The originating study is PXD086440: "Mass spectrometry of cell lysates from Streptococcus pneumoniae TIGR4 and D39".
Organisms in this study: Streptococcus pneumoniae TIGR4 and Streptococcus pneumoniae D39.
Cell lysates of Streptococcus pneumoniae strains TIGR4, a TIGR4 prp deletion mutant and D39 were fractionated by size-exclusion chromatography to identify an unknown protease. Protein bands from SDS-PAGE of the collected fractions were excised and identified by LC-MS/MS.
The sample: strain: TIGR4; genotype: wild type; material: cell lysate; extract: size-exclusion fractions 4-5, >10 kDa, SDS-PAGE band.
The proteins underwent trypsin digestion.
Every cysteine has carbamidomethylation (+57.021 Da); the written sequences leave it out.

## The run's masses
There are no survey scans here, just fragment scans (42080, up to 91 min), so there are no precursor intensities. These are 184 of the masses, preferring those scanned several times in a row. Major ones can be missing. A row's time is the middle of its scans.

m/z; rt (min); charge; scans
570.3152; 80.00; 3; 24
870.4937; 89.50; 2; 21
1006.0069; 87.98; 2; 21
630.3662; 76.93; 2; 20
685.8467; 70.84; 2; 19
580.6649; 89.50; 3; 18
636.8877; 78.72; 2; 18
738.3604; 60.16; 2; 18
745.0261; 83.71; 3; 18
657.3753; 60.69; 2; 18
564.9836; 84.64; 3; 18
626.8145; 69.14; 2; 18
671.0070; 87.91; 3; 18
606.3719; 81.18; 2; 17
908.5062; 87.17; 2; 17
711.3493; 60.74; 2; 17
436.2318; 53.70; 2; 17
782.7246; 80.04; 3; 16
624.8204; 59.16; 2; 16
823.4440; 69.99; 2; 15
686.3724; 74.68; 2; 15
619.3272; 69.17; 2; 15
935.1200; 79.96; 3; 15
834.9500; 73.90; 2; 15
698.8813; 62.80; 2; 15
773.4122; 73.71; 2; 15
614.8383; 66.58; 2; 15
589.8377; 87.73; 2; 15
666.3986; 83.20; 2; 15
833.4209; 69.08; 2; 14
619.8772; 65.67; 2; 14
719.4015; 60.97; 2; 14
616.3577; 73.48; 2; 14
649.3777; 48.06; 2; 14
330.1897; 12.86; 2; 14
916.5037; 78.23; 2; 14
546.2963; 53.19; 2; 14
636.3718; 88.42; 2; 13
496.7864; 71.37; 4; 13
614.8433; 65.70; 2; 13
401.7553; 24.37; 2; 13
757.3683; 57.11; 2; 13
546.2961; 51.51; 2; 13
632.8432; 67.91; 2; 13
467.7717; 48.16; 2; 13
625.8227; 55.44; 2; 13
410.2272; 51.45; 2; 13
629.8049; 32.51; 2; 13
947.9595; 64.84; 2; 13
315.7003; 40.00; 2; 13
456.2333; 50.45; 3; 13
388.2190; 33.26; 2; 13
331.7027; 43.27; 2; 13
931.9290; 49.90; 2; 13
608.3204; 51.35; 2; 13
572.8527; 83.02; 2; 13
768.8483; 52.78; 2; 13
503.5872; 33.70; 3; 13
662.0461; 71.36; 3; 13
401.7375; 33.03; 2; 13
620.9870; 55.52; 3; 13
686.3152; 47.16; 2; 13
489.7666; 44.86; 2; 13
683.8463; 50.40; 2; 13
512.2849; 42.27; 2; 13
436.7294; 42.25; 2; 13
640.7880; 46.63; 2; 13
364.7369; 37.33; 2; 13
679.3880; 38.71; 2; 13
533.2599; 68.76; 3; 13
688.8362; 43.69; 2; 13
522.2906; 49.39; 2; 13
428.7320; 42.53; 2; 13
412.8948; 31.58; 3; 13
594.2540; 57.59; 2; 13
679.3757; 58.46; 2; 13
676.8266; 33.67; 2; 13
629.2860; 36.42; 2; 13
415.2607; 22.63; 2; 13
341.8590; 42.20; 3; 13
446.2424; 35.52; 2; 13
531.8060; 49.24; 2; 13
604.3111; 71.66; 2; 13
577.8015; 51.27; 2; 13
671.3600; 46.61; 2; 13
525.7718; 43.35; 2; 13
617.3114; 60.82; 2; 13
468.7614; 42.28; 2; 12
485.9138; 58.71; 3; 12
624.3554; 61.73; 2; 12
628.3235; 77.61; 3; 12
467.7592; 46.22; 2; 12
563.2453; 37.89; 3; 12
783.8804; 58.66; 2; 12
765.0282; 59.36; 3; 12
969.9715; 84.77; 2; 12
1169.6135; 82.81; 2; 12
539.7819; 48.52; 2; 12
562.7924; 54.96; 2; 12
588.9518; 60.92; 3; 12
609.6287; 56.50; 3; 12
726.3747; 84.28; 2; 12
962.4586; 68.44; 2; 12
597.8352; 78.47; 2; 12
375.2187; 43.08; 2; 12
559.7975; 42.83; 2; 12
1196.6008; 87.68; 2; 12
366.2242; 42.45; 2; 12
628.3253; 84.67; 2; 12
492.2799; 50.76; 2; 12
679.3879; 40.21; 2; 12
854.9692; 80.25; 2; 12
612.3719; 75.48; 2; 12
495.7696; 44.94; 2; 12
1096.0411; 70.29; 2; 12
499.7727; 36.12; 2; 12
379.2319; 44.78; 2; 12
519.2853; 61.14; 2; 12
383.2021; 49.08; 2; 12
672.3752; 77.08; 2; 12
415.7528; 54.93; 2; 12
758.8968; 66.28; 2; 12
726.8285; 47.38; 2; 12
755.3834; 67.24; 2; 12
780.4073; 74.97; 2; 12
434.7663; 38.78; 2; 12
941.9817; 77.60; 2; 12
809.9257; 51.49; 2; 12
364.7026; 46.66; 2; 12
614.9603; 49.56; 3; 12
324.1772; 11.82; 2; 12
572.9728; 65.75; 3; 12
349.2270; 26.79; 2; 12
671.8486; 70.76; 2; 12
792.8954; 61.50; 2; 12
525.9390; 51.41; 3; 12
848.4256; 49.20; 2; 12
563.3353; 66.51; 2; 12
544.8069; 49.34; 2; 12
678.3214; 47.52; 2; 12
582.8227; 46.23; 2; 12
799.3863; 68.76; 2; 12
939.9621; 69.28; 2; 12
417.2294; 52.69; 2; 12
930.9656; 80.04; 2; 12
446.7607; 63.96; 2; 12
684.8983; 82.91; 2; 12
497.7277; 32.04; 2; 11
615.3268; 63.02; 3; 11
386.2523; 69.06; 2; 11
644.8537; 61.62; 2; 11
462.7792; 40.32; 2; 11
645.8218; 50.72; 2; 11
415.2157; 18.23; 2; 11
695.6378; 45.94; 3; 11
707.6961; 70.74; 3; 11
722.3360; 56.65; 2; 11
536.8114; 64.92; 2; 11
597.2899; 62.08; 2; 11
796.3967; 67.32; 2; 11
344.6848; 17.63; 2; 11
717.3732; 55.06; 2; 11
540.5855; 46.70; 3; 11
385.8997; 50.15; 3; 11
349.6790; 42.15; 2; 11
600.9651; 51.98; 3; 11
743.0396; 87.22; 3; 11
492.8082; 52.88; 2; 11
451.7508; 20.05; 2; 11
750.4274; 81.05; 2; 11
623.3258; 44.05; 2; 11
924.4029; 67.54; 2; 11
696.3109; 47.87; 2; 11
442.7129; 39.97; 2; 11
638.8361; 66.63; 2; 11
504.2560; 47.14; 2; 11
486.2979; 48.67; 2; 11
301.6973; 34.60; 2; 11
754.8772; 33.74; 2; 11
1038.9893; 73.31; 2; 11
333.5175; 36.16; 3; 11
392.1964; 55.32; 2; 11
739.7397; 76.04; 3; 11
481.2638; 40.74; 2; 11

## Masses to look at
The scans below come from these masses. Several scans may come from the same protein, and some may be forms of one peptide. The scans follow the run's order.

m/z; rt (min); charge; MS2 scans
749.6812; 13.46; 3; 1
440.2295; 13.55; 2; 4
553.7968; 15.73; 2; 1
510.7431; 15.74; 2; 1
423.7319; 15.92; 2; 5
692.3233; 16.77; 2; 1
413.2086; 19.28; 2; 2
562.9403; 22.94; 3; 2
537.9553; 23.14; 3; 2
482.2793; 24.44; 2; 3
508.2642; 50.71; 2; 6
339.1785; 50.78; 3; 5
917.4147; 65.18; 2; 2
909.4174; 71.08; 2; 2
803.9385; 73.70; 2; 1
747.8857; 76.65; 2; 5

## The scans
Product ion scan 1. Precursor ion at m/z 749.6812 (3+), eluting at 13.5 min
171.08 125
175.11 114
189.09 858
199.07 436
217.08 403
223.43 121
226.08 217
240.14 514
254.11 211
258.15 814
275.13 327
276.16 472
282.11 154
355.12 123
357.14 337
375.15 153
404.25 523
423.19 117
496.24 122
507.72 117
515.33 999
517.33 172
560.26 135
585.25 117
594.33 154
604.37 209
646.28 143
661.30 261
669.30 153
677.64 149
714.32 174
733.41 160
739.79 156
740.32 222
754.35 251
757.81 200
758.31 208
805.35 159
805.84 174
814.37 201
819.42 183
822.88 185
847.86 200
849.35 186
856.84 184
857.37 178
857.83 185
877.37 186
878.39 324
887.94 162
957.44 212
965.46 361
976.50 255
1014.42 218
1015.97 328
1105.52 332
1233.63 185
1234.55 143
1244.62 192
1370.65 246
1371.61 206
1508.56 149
ID: DTTGVEHHHQENEESIKEK
Probability correct: 0.99
Labelled peaks:
- a2, 189.09
- b2-H2O, 199.07
- b2, 217.08
- y2-H2O, 258.15
- internal HH, 275.13
- y2, 276.16
- b4-H2O, 357.14
- b4, 375.15
- y3, 404.25
- b9^2+, 507.72
- y4, 517.33
- b6-H2O, 585.25
- y5, 604.37
- y6, 733.41
- b7, 740.32
- y12^2+, 754.35
- b13^2+, 757.81
- b13^2+ iso1, 758.31
- y13-NH3^2+, 814.37
- y13^2+, 822.88
- b15-H2O^2+, 856.84
- b8, 877.37
- y14-H2O^2+, 878.39
- y16^2+, 965.46
- y8, 976.50
- b9, 1014.42
- y17^2+, 1015.97
- y9, 1105.52
- y11, 1370.65

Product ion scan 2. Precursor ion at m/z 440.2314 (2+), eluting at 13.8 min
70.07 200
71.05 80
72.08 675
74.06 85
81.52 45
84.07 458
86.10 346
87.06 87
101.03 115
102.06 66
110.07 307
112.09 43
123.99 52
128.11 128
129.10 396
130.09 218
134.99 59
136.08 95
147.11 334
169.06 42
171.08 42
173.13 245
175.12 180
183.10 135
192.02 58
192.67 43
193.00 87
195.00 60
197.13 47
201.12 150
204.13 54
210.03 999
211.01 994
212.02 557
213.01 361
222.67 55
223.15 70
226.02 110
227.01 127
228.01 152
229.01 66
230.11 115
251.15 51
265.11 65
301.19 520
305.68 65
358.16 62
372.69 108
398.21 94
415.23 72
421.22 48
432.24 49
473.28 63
ID: VTTYNPGK
Probability correct: 0.85
Labelled peaks:
- imm. P, 70.07
- imm. V, 72.08
- imm. T, 74.06
- imm. N, 87.06
- y1-H2O, 129.10
- y1-NH3, 130.09
- imm. Y, 136.08
- y1, 147.11
- a2, 173.13
- b2, 201.12
- y2, 204.13
- y3, 301.19
- y4-NH3, 398.21
- y4, 415.23

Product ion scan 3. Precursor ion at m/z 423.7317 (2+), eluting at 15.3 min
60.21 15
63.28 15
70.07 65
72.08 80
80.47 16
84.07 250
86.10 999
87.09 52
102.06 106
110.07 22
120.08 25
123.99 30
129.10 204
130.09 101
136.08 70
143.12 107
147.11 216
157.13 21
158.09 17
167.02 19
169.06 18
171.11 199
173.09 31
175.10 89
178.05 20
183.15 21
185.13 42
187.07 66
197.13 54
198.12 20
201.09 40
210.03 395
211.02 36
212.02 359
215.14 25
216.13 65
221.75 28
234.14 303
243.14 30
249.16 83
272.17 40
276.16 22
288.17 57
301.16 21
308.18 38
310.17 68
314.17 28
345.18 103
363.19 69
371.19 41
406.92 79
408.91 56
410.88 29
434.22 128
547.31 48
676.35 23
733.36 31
ID: LGEIAESK
Probability correct: 0.99
Labelled peaks:
- imm. L/I, 86.10
- y1-H2O, 129.10
- y1-NH3, 130.09
- a2, 143.12
- y1, 147.11
- internal IA-CO, 157.13
- internal GE-H2O, 169.06
- b2, 171.11
- internal AE-CO, 173.09
- internal IA, 185.13
- internal GE, 187.07
- internal AE, 201.09
- y2-H2O, 216.13
- y2, 234.14
- y3-H2O, 345.18
- y3, 363.19
- internal GEIA, 371.19
- y4, 434.22
- y5, 547.31
- y6, 676.35

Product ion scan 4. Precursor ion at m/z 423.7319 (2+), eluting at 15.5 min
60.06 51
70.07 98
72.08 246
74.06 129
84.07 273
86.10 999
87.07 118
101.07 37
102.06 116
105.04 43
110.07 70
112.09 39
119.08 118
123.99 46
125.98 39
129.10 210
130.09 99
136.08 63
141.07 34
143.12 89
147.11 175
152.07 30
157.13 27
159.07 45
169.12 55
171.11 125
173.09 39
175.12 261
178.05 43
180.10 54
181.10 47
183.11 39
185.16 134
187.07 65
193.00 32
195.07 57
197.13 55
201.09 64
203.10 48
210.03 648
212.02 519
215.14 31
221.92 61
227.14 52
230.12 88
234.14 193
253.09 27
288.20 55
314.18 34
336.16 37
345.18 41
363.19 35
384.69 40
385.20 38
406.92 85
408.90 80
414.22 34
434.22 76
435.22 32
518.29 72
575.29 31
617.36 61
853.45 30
The same precursor as scan 3 and at about the same time. Shared peaks include that scan's b2, y1, y2, y3 and y4.
ID: LGEIAESK
Probability correct: 0.98
Labelled peaks:
- imm. L/I, 86.10
- imm. E, 102.06
- y1-H2O, 129.10
- y1-NH3, 130.09
- a2, 143.12
- y1, 147.11
- b2, 171.11
- y2, 234.14
- y3-H2O, 345.18
- y3, 363.19
- y4, 434.22

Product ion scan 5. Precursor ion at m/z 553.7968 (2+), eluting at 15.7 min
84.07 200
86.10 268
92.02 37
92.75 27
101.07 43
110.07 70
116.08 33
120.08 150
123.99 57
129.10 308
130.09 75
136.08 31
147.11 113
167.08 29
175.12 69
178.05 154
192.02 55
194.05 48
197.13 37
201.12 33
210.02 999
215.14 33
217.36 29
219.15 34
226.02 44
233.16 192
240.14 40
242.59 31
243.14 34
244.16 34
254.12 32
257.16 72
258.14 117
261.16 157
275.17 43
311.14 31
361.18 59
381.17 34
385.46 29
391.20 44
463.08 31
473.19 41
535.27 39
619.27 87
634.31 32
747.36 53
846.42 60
ID: LFVKDNDQK
Probability correct: 0.99
Labelled peaks:
- imm. L/I, 86.10
- imm. Q, 101.07
- imm. F, 120.08
- y1-NH3, 130.09
- y1, 147.11
- a2, 233.16
- y2-H2O, 257.16
- y2-NH3, 258.14
- b2, 261.16
- y2, 275.17
- y5, 619.27
- y6, 747.36
- y7, 846.42

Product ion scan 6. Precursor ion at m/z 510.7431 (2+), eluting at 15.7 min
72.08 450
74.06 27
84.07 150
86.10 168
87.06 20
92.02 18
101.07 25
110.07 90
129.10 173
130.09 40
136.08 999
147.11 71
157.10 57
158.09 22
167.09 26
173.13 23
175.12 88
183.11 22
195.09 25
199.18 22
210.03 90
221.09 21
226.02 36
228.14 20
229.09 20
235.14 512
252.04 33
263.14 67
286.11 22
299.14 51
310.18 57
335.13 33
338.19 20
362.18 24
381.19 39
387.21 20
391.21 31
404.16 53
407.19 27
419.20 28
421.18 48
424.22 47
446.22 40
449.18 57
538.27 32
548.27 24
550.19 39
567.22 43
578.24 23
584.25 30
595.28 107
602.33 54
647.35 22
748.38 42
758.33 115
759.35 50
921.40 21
ID: VYYGNNYK
Probability correct: 0.99
Labelled peaks:
- imm. V, 72.08
- imm. N, 87.06
- y1-H2O, 129.10
- y1-NH3, 130.09
- imm. Y, 136.08
- y1, 147.11
- internal YG, 221.09
- internal NN, 229.09
- a2, 235.14
- b2, 263.14
- y2, 310.18
- internal YGN, 335.13
- y3-NH3, 407.19
- y3, 424.22
- internal YGNN, 449.18
- y5, 595.28
- y7, 921.40

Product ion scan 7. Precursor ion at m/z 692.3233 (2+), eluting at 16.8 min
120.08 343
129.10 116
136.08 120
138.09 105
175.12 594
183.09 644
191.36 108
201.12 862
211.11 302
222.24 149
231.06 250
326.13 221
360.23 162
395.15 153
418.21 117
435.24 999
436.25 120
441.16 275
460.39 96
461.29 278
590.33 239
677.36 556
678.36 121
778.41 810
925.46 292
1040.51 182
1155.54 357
ID: EVDDFTSETGKR
Probability correct: 0.99
Labelled peaks:
- imm. F, 120.08
- y1, 175.12
- a2, 201.12
- b2-H2O, 211.11
- internal DD, 231.06
- b3-H2O, 326.13
- y3, 360.23
- b4-H2O, 441.16
- y4, 461.29
- y5, 590.33
- y6, 677.36
- y7, 778.41
- y8, 925.46
- y9, 1040.51
- y10, 1155.54

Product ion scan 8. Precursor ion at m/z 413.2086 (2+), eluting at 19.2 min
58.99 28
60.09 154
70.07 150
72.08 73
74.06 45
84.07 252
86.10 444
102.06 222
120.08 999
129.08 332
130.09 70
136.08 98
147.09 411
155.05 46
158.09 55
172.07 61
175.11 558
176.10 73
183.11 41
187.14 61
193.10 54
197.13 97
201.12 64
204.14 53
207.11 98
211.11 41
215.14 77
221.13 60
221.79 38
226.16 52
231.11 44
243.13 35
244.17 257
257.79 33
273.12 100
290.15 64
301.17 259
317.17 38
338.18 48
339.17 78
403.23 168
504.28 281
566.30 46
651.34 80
ID: SSFTIDR
Probability correct: 0.98
Labelled peaks:
- imm. T, 74.06
- imm. L/I, 86.10
- imm. F, 120.08
- y1-NH3, 158.09
- y2-NH3, 273.12
- y2, 290.15
- y5-H2O^2+, 317.17
- y3, 403.23
- y4, 504.28
- y5, 651.34

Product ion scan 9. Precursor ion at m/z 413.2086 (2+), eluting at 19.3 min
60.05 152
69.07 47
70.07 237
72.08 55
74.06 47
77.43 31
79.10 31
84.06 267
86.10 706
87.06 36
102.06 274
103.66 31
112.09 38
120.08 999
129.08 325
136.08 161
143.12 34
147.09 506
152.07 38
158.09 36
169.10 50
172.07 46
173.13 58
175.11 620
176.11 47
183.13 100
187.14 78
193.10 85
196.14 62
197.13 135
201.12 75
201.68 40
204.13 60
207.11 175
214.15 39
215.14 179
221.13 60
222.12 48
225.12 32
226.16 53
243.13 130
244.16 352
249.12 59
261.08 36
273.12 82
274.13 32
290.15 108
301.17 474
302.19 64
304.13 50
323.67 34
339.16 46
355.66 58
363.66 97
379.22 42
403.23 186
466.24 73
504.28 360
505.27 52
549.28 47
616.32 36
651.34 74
The same precursor as scan 8 and at about the same time. The peaks in common include scan 8's y2, y3, y4 and y5.
ID: SSFTIDR
Probability correct: 0.95
Labelled peaks:
- imm. T, 74.06
- imm. L/I, 86.10
- imm. R-NH3, 112.09
- imm. F, 120.08
- y1-NH3, 158.09
- y2-NH3, 273.12
- y2, 290.15
- b3-H2O, 304.13
- y3, 403.23
- y4, 504.28
- y5, 651.34

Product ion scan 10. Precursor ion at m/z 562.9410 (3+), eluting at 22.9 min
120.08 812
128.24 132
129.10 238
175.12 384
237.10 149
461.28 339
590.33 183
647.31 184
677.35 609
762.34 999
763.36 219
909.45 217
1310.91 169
Compared with scan 7, the neutral mass is about 303.17 Da heavier. Shared peaks include that scan's y1, y4, y5 and y6.
ID: FREVDDFTSETGKR
Probability correct: 0.90
Labelled peaks:
- imm. F, 120.08
- y1, 175.12
- y4, 461.28
- y5, 590.33
- b5, 647.31
- y6, 677.35
- b6, 762.34

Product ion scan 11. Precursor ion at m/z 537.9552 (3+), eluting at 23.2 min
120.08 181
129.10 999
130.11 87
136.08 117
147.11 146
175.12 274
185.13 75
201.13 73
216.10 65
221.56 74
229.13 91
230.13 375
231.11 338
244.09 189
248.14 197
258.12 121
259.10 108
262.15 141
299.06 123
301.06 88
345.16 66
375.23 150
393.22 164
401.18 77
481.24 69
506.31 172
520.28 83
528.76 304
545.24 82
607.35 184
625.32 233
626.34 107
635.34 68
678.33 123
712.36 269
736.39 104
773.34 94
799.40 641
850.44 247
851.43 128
ID: VKDQYKNETLFAR
Probability correct: 0.99
Labelled peaks:
- imm. F, 120.08
- imm. Y, 136.08
- y1, 175.12
- y2-NH3, 229.13
- y3, 393.22
- y4, 506.31
- y5, 607.35
- y10^2+, 635.34
- y6, 736.39
- y7, 850.44

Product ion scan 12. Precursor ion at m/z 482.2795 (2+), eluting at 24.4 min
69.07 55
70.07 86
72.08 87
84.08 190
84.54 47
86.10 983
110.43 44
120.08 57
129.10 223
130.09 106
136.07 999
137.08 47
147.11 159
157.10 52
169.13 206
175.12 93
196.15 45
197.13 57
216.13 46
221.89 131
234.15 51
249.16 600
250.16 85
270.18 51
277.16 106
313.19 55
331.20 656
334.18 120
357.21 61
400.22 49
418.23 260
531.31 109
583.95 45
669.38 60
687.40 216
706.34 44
ID: IYGVLSPSK
Probability correct: 0.99
Labelled peaks:
- imm. P, 70.07
- imm. V, 72.08
- imm. K-NH3, 84.08
- imm. L/I, 86.10
- y1-H2O, 129.10
- y1-NH3, 130.09
- imm. Y, 136.07
- y1, 147.11
- internal GV, 157.10
- y2-H2O, 216.13
- y2, 234.15
- a2, 249.16
- b2, 277.16
- y3-H2O, 313.19
- y3, 331.20
- b3, 334.18
- internal GVLS, 357.21
- y4-H2O, 400.22
- y4, 418.23
- y5, 531.31
- y7-H2O, 669.38
- y7, 687.40

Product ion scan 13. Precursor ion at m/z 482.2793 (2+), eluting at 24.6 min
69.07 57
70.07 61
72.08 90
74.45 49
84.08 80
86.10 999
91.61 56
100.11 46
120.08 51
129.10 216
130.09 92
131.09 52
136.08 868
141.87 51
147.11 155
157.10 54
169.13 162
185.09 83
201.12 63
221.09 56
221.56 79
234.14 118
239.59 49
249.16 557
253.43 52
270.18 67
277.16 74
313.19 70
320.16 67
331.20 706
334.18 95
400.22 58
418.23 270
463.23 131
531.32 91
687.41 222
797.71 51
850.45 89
The same precursor as scan 12 and at about the same time. The peaks in common include scan 12's b2, b3, y1, y2, y3, y4, y5 and y7.
ID: IYGVLSPSK
Probability correct: 0.99
Labelled peaks:
- imm. P, 70.07
- imm. V, 72.08
- imm. K-NH3, 84.08
- imm. L/I, 86.10
- y1-H2O, 129.10
- y1-NH3, 130.09
- imm. Y, 136.08
- y1, 147.11
- internal SP, 185.09
- internal LS, 201.12
- y2, 234.14
- a2, 249.16
- internal GVL, 270.18
- b2, 277.16
- y3-H2O, 313.19
- y3, 331.20
- b3, 334.18
- y4-H2O, 400.22
- y4, 418.23
- y5, 531.32
- y7, 687.41

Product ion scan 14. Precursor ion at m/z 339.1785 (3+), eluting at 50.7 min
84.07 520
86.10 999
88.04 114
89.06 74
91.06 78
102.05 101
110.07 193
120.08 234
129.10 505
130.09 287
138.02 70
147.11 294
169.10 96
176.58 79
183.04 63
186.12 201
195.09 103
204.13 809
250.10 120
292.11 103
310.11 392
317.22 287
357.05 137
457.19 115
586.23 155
ID: DGHFEILGK
Probability correct: 0.99
Labelled peaks:
- imm. L/I, 86.10
- a1, 88.04
- imm. E, 102.05
- imm. H, 110.07
- imm. F, 120.08
- y1-H2O, 129.10
- y1-NH3, 130.09
- y1, 147.11
- y2-H2O, 186.12
- internal GH, 195.09
- y2, 204.13
- b3-H2O, 292.11
- b3, 310.11
- y3, 317.22

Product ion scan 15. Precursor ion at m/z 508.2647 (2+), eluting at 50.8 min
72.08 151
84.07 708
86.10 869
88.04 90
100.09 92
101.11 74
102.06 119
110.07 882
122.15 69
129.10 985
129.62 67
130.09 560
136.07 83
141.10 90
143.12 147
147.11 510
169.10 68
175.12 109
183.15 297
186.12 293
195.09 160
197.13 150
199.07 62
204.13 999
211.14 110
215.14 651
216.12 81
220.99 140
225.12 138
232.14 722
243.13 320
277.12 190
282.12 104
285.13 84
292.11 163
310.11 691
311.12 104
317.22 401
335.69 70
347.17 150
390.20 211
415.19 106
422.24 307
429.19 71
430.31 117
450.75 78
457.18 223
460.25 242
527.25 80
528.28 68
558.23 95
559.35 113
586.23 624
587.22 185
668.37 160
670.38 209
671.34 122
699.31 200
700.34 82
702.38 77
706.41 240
The same neutral mass as scan 14, in a different charge state and at about the same time. Recurring here: that scan's b3, y1, y2 and y3.
ID: DGHFEILGK
Probability correct: 0.99
Labelled peaks:
- imm. L/I, 86.10
- a1, 88.04
- imm. K, 101.11
- imm. E, 102.06
- imm. H, 110.07
- y1-NH3, 130.09
- y1, 147.11
- y2-H2O, 186.12
- y2, 204.13
- internal EI-CO, 215.14
- internal EI-H2O, 225.12
- internal EI, 243.13
- internal FE, 277.12
- a3, 282.12
- internal HF, 285.13
- b3-H2O, 292.11
- b3, 310.11
- y3, 317.22
- internal FEI, 390.20
- y7^2+, 422.24
- a4, 429.19
- y4, 430.31
- y8^2+, 450.75
- b4, 457.18
- a5, 558.23
- y5, 559.35
- b5, 586.23
- b6, 699.31
- y6, 706.41

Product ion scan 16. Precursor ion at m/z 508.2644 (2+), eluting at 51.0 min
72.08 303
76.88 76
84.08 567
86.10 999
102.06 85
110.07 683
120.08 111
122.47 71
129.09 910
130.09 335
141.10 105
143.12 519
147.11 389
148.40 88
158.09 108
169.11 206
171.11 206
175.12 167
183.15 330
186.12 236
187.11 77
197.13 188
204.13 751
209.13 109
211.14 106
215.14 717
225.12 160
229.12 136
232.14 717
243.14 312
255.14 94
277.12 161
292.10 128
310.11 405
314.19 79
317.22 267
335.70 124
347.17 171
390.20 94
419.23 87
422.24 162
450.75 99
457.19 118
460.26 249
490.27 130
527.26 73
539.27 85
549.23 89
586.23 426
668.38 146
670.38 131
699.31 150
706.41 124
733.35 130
Same neutral mass as scan 14, in a different charge state and at about the same time. The peaks in common include that scan's b3, y1, y2 and y3.
ID: DGHFEILGK
Probability correct: 0.99
Labelled peaks:
- imm. L/I, 86.10
- imm. E, 102.06
- imm. H, 110.07
- imm. F, 120.08
- y1-NH3, 130.09
- y1, 147.11
- y2-H2O, 186.12
- y2-NH3, 187.11
- y2, 204.13
- b3-H2O, 292.10
- b3, 310.11
- y3, 317.22
- internal FEI, 390.20
- y7^2+, 422.24
- y8^2+, 450.75
- b4, 457.19
- b5, 586.23
- b6, 699.31
- y6, 706.41

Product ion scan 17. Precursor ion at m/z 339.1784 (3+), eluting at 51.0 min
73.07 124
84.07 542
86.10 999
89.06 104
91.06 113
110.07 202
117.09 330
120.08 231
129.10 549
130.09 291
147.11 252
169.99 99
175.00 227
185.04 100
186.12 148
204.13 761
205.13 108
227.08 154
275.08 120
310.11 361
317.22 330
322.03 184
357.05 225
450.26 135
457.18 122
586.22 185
Same precursor as scan 14 and at about the same time. Shared peaks include scan 14's b3, y1, y2 and y3.
ID: DGHFEILGK
Probability correct: 0.99
Labelled peaks:
- imm. L/I, 86.10
- imm. H, 110.07
- imm. F, 120.08
- y1-H2O, 129.10
- y1-NH3, 130.09
- y1, 147.11
- y2-H2O, 186.12
- y2, 204.13
- b3, 310.11
- y3, 317.22
- b4, 457.18
- b5, 586.22

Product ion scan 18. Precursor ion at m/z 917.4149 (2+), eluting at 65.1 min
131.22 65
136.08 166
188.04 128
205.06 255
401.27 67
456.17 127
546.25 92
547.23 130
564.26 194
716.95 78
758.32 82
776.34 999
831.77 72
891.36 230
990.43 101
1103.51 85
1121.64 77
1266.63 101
ID: GM[+15.9949]ISYYLVDPDQDSSK
Probability correct: 0.90
Labelled peaks:
- imm. Y, 136.08
- b2, 205.06
- internal DPDQ, 456.17
- y5-H2O, 546.25
- y5-NH3, 547.23
- y5, 564.26
- y7, 776.34
- y8, 891.36
- y9, 990.43
- y10, 1103.51

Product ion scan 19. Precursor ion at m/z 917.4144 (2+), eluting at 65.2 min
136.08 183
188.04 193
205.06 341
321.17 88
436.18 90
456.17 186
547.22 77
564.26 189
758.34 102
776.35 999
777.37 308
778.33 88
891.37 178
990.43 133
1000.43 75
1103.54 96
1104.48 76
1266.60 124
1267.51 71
Same precursor as scan 18 and at about the same time. Recurring here: that scan's b2, y5, y7, y8 and y9.
ID: GM[+15.9949]ISYYLVDPDQDSSK
Probability correct: 0.99
Labelled peaks:
- imm. Y, 136.08
- b2, 205.06
- y3, 321.17
- internal DPDQ, 456.17
- y5-NH3, 547.22
- y5, 564.26
- y7-H2O, 758.34
- y7, 776.35
- y8, 891.37
- y9, 990.43
- y10, 1103.54
- y11, 1266.60

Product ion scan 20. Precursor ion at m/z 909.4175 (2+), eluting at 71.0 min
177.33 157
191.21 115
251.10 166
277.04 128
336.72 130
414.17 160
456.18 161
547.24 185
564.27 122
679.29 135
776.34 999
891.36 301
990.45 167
Against scan 19, this peptide measures about 15.99 Da lighter. Shared peaks include scan 19's y5, y7, y8 and y9.
ID: GMISYYLVDPDQDSSK
Probability correct: 0.90
Labelled peaks:
- internal SYY, 414.17
- internal DPDQ, 456.18
- y5-NH3, 547.24
- y5, 564.27
- y6, 679.29
- y7, 776.34
- y8, 891.36
- y9, 990.45

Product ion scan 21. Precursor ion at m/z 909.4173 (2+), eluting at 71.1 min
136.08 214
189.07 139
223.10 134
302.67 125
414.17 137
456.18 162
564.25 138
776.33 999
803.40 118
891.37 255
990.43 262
Same precursor as scan 20 and at about the same time. Shared peaks include scan 20's y7, y8 and y9.
ID: GMISYYLVDPDQDSSK
Probability correct: 0.90
Labelled peaks:
- imm. Y, 136.08
- b2, 189.07
- internal SYY, 414.17
- y7, 776.33
- y8, 891.37
- y9, 990.43

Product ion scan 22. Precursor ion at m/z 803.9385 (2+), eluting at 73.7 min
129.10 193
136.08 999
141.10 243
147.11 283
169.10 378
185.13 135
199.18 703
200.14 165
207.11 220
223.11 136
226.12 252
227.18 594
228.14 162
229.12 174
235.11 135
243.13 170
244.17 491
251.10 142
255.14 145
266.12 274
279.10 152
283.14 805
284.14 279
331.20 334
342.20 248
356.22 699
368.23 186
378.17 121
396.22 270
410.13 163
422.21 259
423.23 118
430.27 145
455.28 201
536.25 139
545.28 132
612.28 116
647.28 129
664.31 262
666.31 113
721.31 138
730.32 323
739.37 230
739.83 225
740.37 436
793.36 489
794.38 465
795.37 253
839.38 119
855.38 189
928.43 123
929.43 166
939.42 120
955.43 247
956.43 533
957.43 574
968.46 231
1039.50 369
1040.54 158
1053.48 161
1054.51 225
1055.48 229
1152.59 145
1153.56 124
ID: IIEVIALDGSSNFTK
Probability correct: 0.99
Labelled peaks:
- y1-H2O, 129.10
- y1, 147.11
- a2, 199.18
- b2, 227.18
- internal IEV, 342.20
- b3, 356.22
- b4, 455.28
- y6-NH3, 666.31
- y7, 740.37
- y8, 855.38
- y9, 968.46
- y10, 1039.50
- y11, 1152.59

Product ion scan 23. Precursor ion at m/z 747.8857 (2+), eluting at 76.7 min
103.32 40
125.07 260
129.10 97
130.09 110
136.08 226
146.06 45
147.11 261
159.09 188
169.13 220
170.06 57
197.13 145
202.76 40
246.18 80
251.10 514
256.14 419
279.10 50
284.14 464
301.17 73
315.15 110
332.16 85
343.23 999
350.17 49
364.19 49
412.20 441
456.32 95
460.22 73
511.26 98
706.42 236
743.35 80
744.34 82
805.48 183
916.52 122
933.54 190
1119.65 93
ID: DYPWQVSYIPVK
Probability correct: 0.99
Labelled peaks:
- y1-H2O, 129.10
- y1-NH3, 130.09
- imm. Y, 136.08
- y1, 147.11
- imm. W, 159.09
- internal PV-CO, 169.13
- internal PV, 197.13
- y2, 246.18
- a2, 251.10
- internal PW-CO, 256.14
- b2, 279.10
- internal PW, 284.14
- internal WQ, 315.15
- y3, 343.23
- internal SYI, 364.19
- internal PWQ, 412.20
- y4, 456.32
- internal PWQV, 511.26
- y7, 805.48
- y8-NH3, 916.52
- y8, 933.54

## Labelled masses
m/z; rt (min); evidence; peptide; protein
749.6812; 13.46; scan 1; DTTGVEHHHQENEESIKEK; Serine protease, subtilase family (A0A0H2UP55)
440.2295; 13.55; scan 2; VTTYNPGK; Serine protease, subtilase family (A0A0H2UP55)
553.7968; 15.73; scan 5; LFVKDNDQK; Serine protease, subtilase family (A0A0H2UP55)
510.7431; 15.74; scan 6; VYYGNNYK; Serine protease, subtilase family (A0A0H2UP55)
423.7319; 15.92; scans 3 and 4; LGEIAESK; Serine protease, subtilase family (A0A0H2UP55)
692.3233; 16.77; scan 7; EVDDFTSETGKR; Serine protease, subtilase family (A0A0H2UP55)
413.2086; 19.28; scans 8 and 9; SSFTIDR; Serine protease, subtilase family (A0A0H2UP55)
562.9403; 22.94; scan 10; FREVDDFTSETGKR; Serine protease, subtilase family (A0A0H2UP55)
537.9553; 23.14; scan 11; VKDQYKNETLFAR; Serine protease, subtilase family (A0A0H2UP55)
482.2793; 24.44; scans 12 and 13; IYGVLSPSK; Serine protease, subtilase family (A0A0H2UP55)
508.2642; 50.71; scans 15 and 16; DGHFEILGK; Serine protease, subtilase family (A0A0H2UP55)
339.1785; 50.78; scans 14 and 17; DGHFEILGK; Serine protease, subtilase family (A0A0H2UP55)
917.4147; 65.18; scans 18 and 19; GM[+15.9949]ISYYLVDPDQDSSK; Serine protease, subtilase family (A0A0H2UP55)
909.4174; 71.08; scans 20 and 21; GMISYYLVDPDQDSSK; Serine protease, subtilase family (A0A0H2UP55)
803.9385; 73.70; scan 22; IIEVIALDGSSNFTK; Serine protease, subtilase family (A0A0H2UP55)
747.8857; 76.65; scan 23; DYPWQVSYIPVK; Serine protease, subtilase family (A0A0H2UP55)

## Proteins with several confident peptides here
- Scans 1, 2, 3, 4, 5, 6, 7, 8, 9, 10, 11, 12, 13, 14, 15, 16, 17, 18, 19, 20, 21, 22 and 23: 14 peptides of Serine protease, subtilase family (SP_0641, A0A0H2UP55). These scans cover residues 1166-1177, 1207-1219, 1288-1302, 1316-1331, 1335-1342, 1357-1382, 1403-1416, 1453-1470, 1480-1487, 1526-1534 and 1611-1618 of its 2140 residues.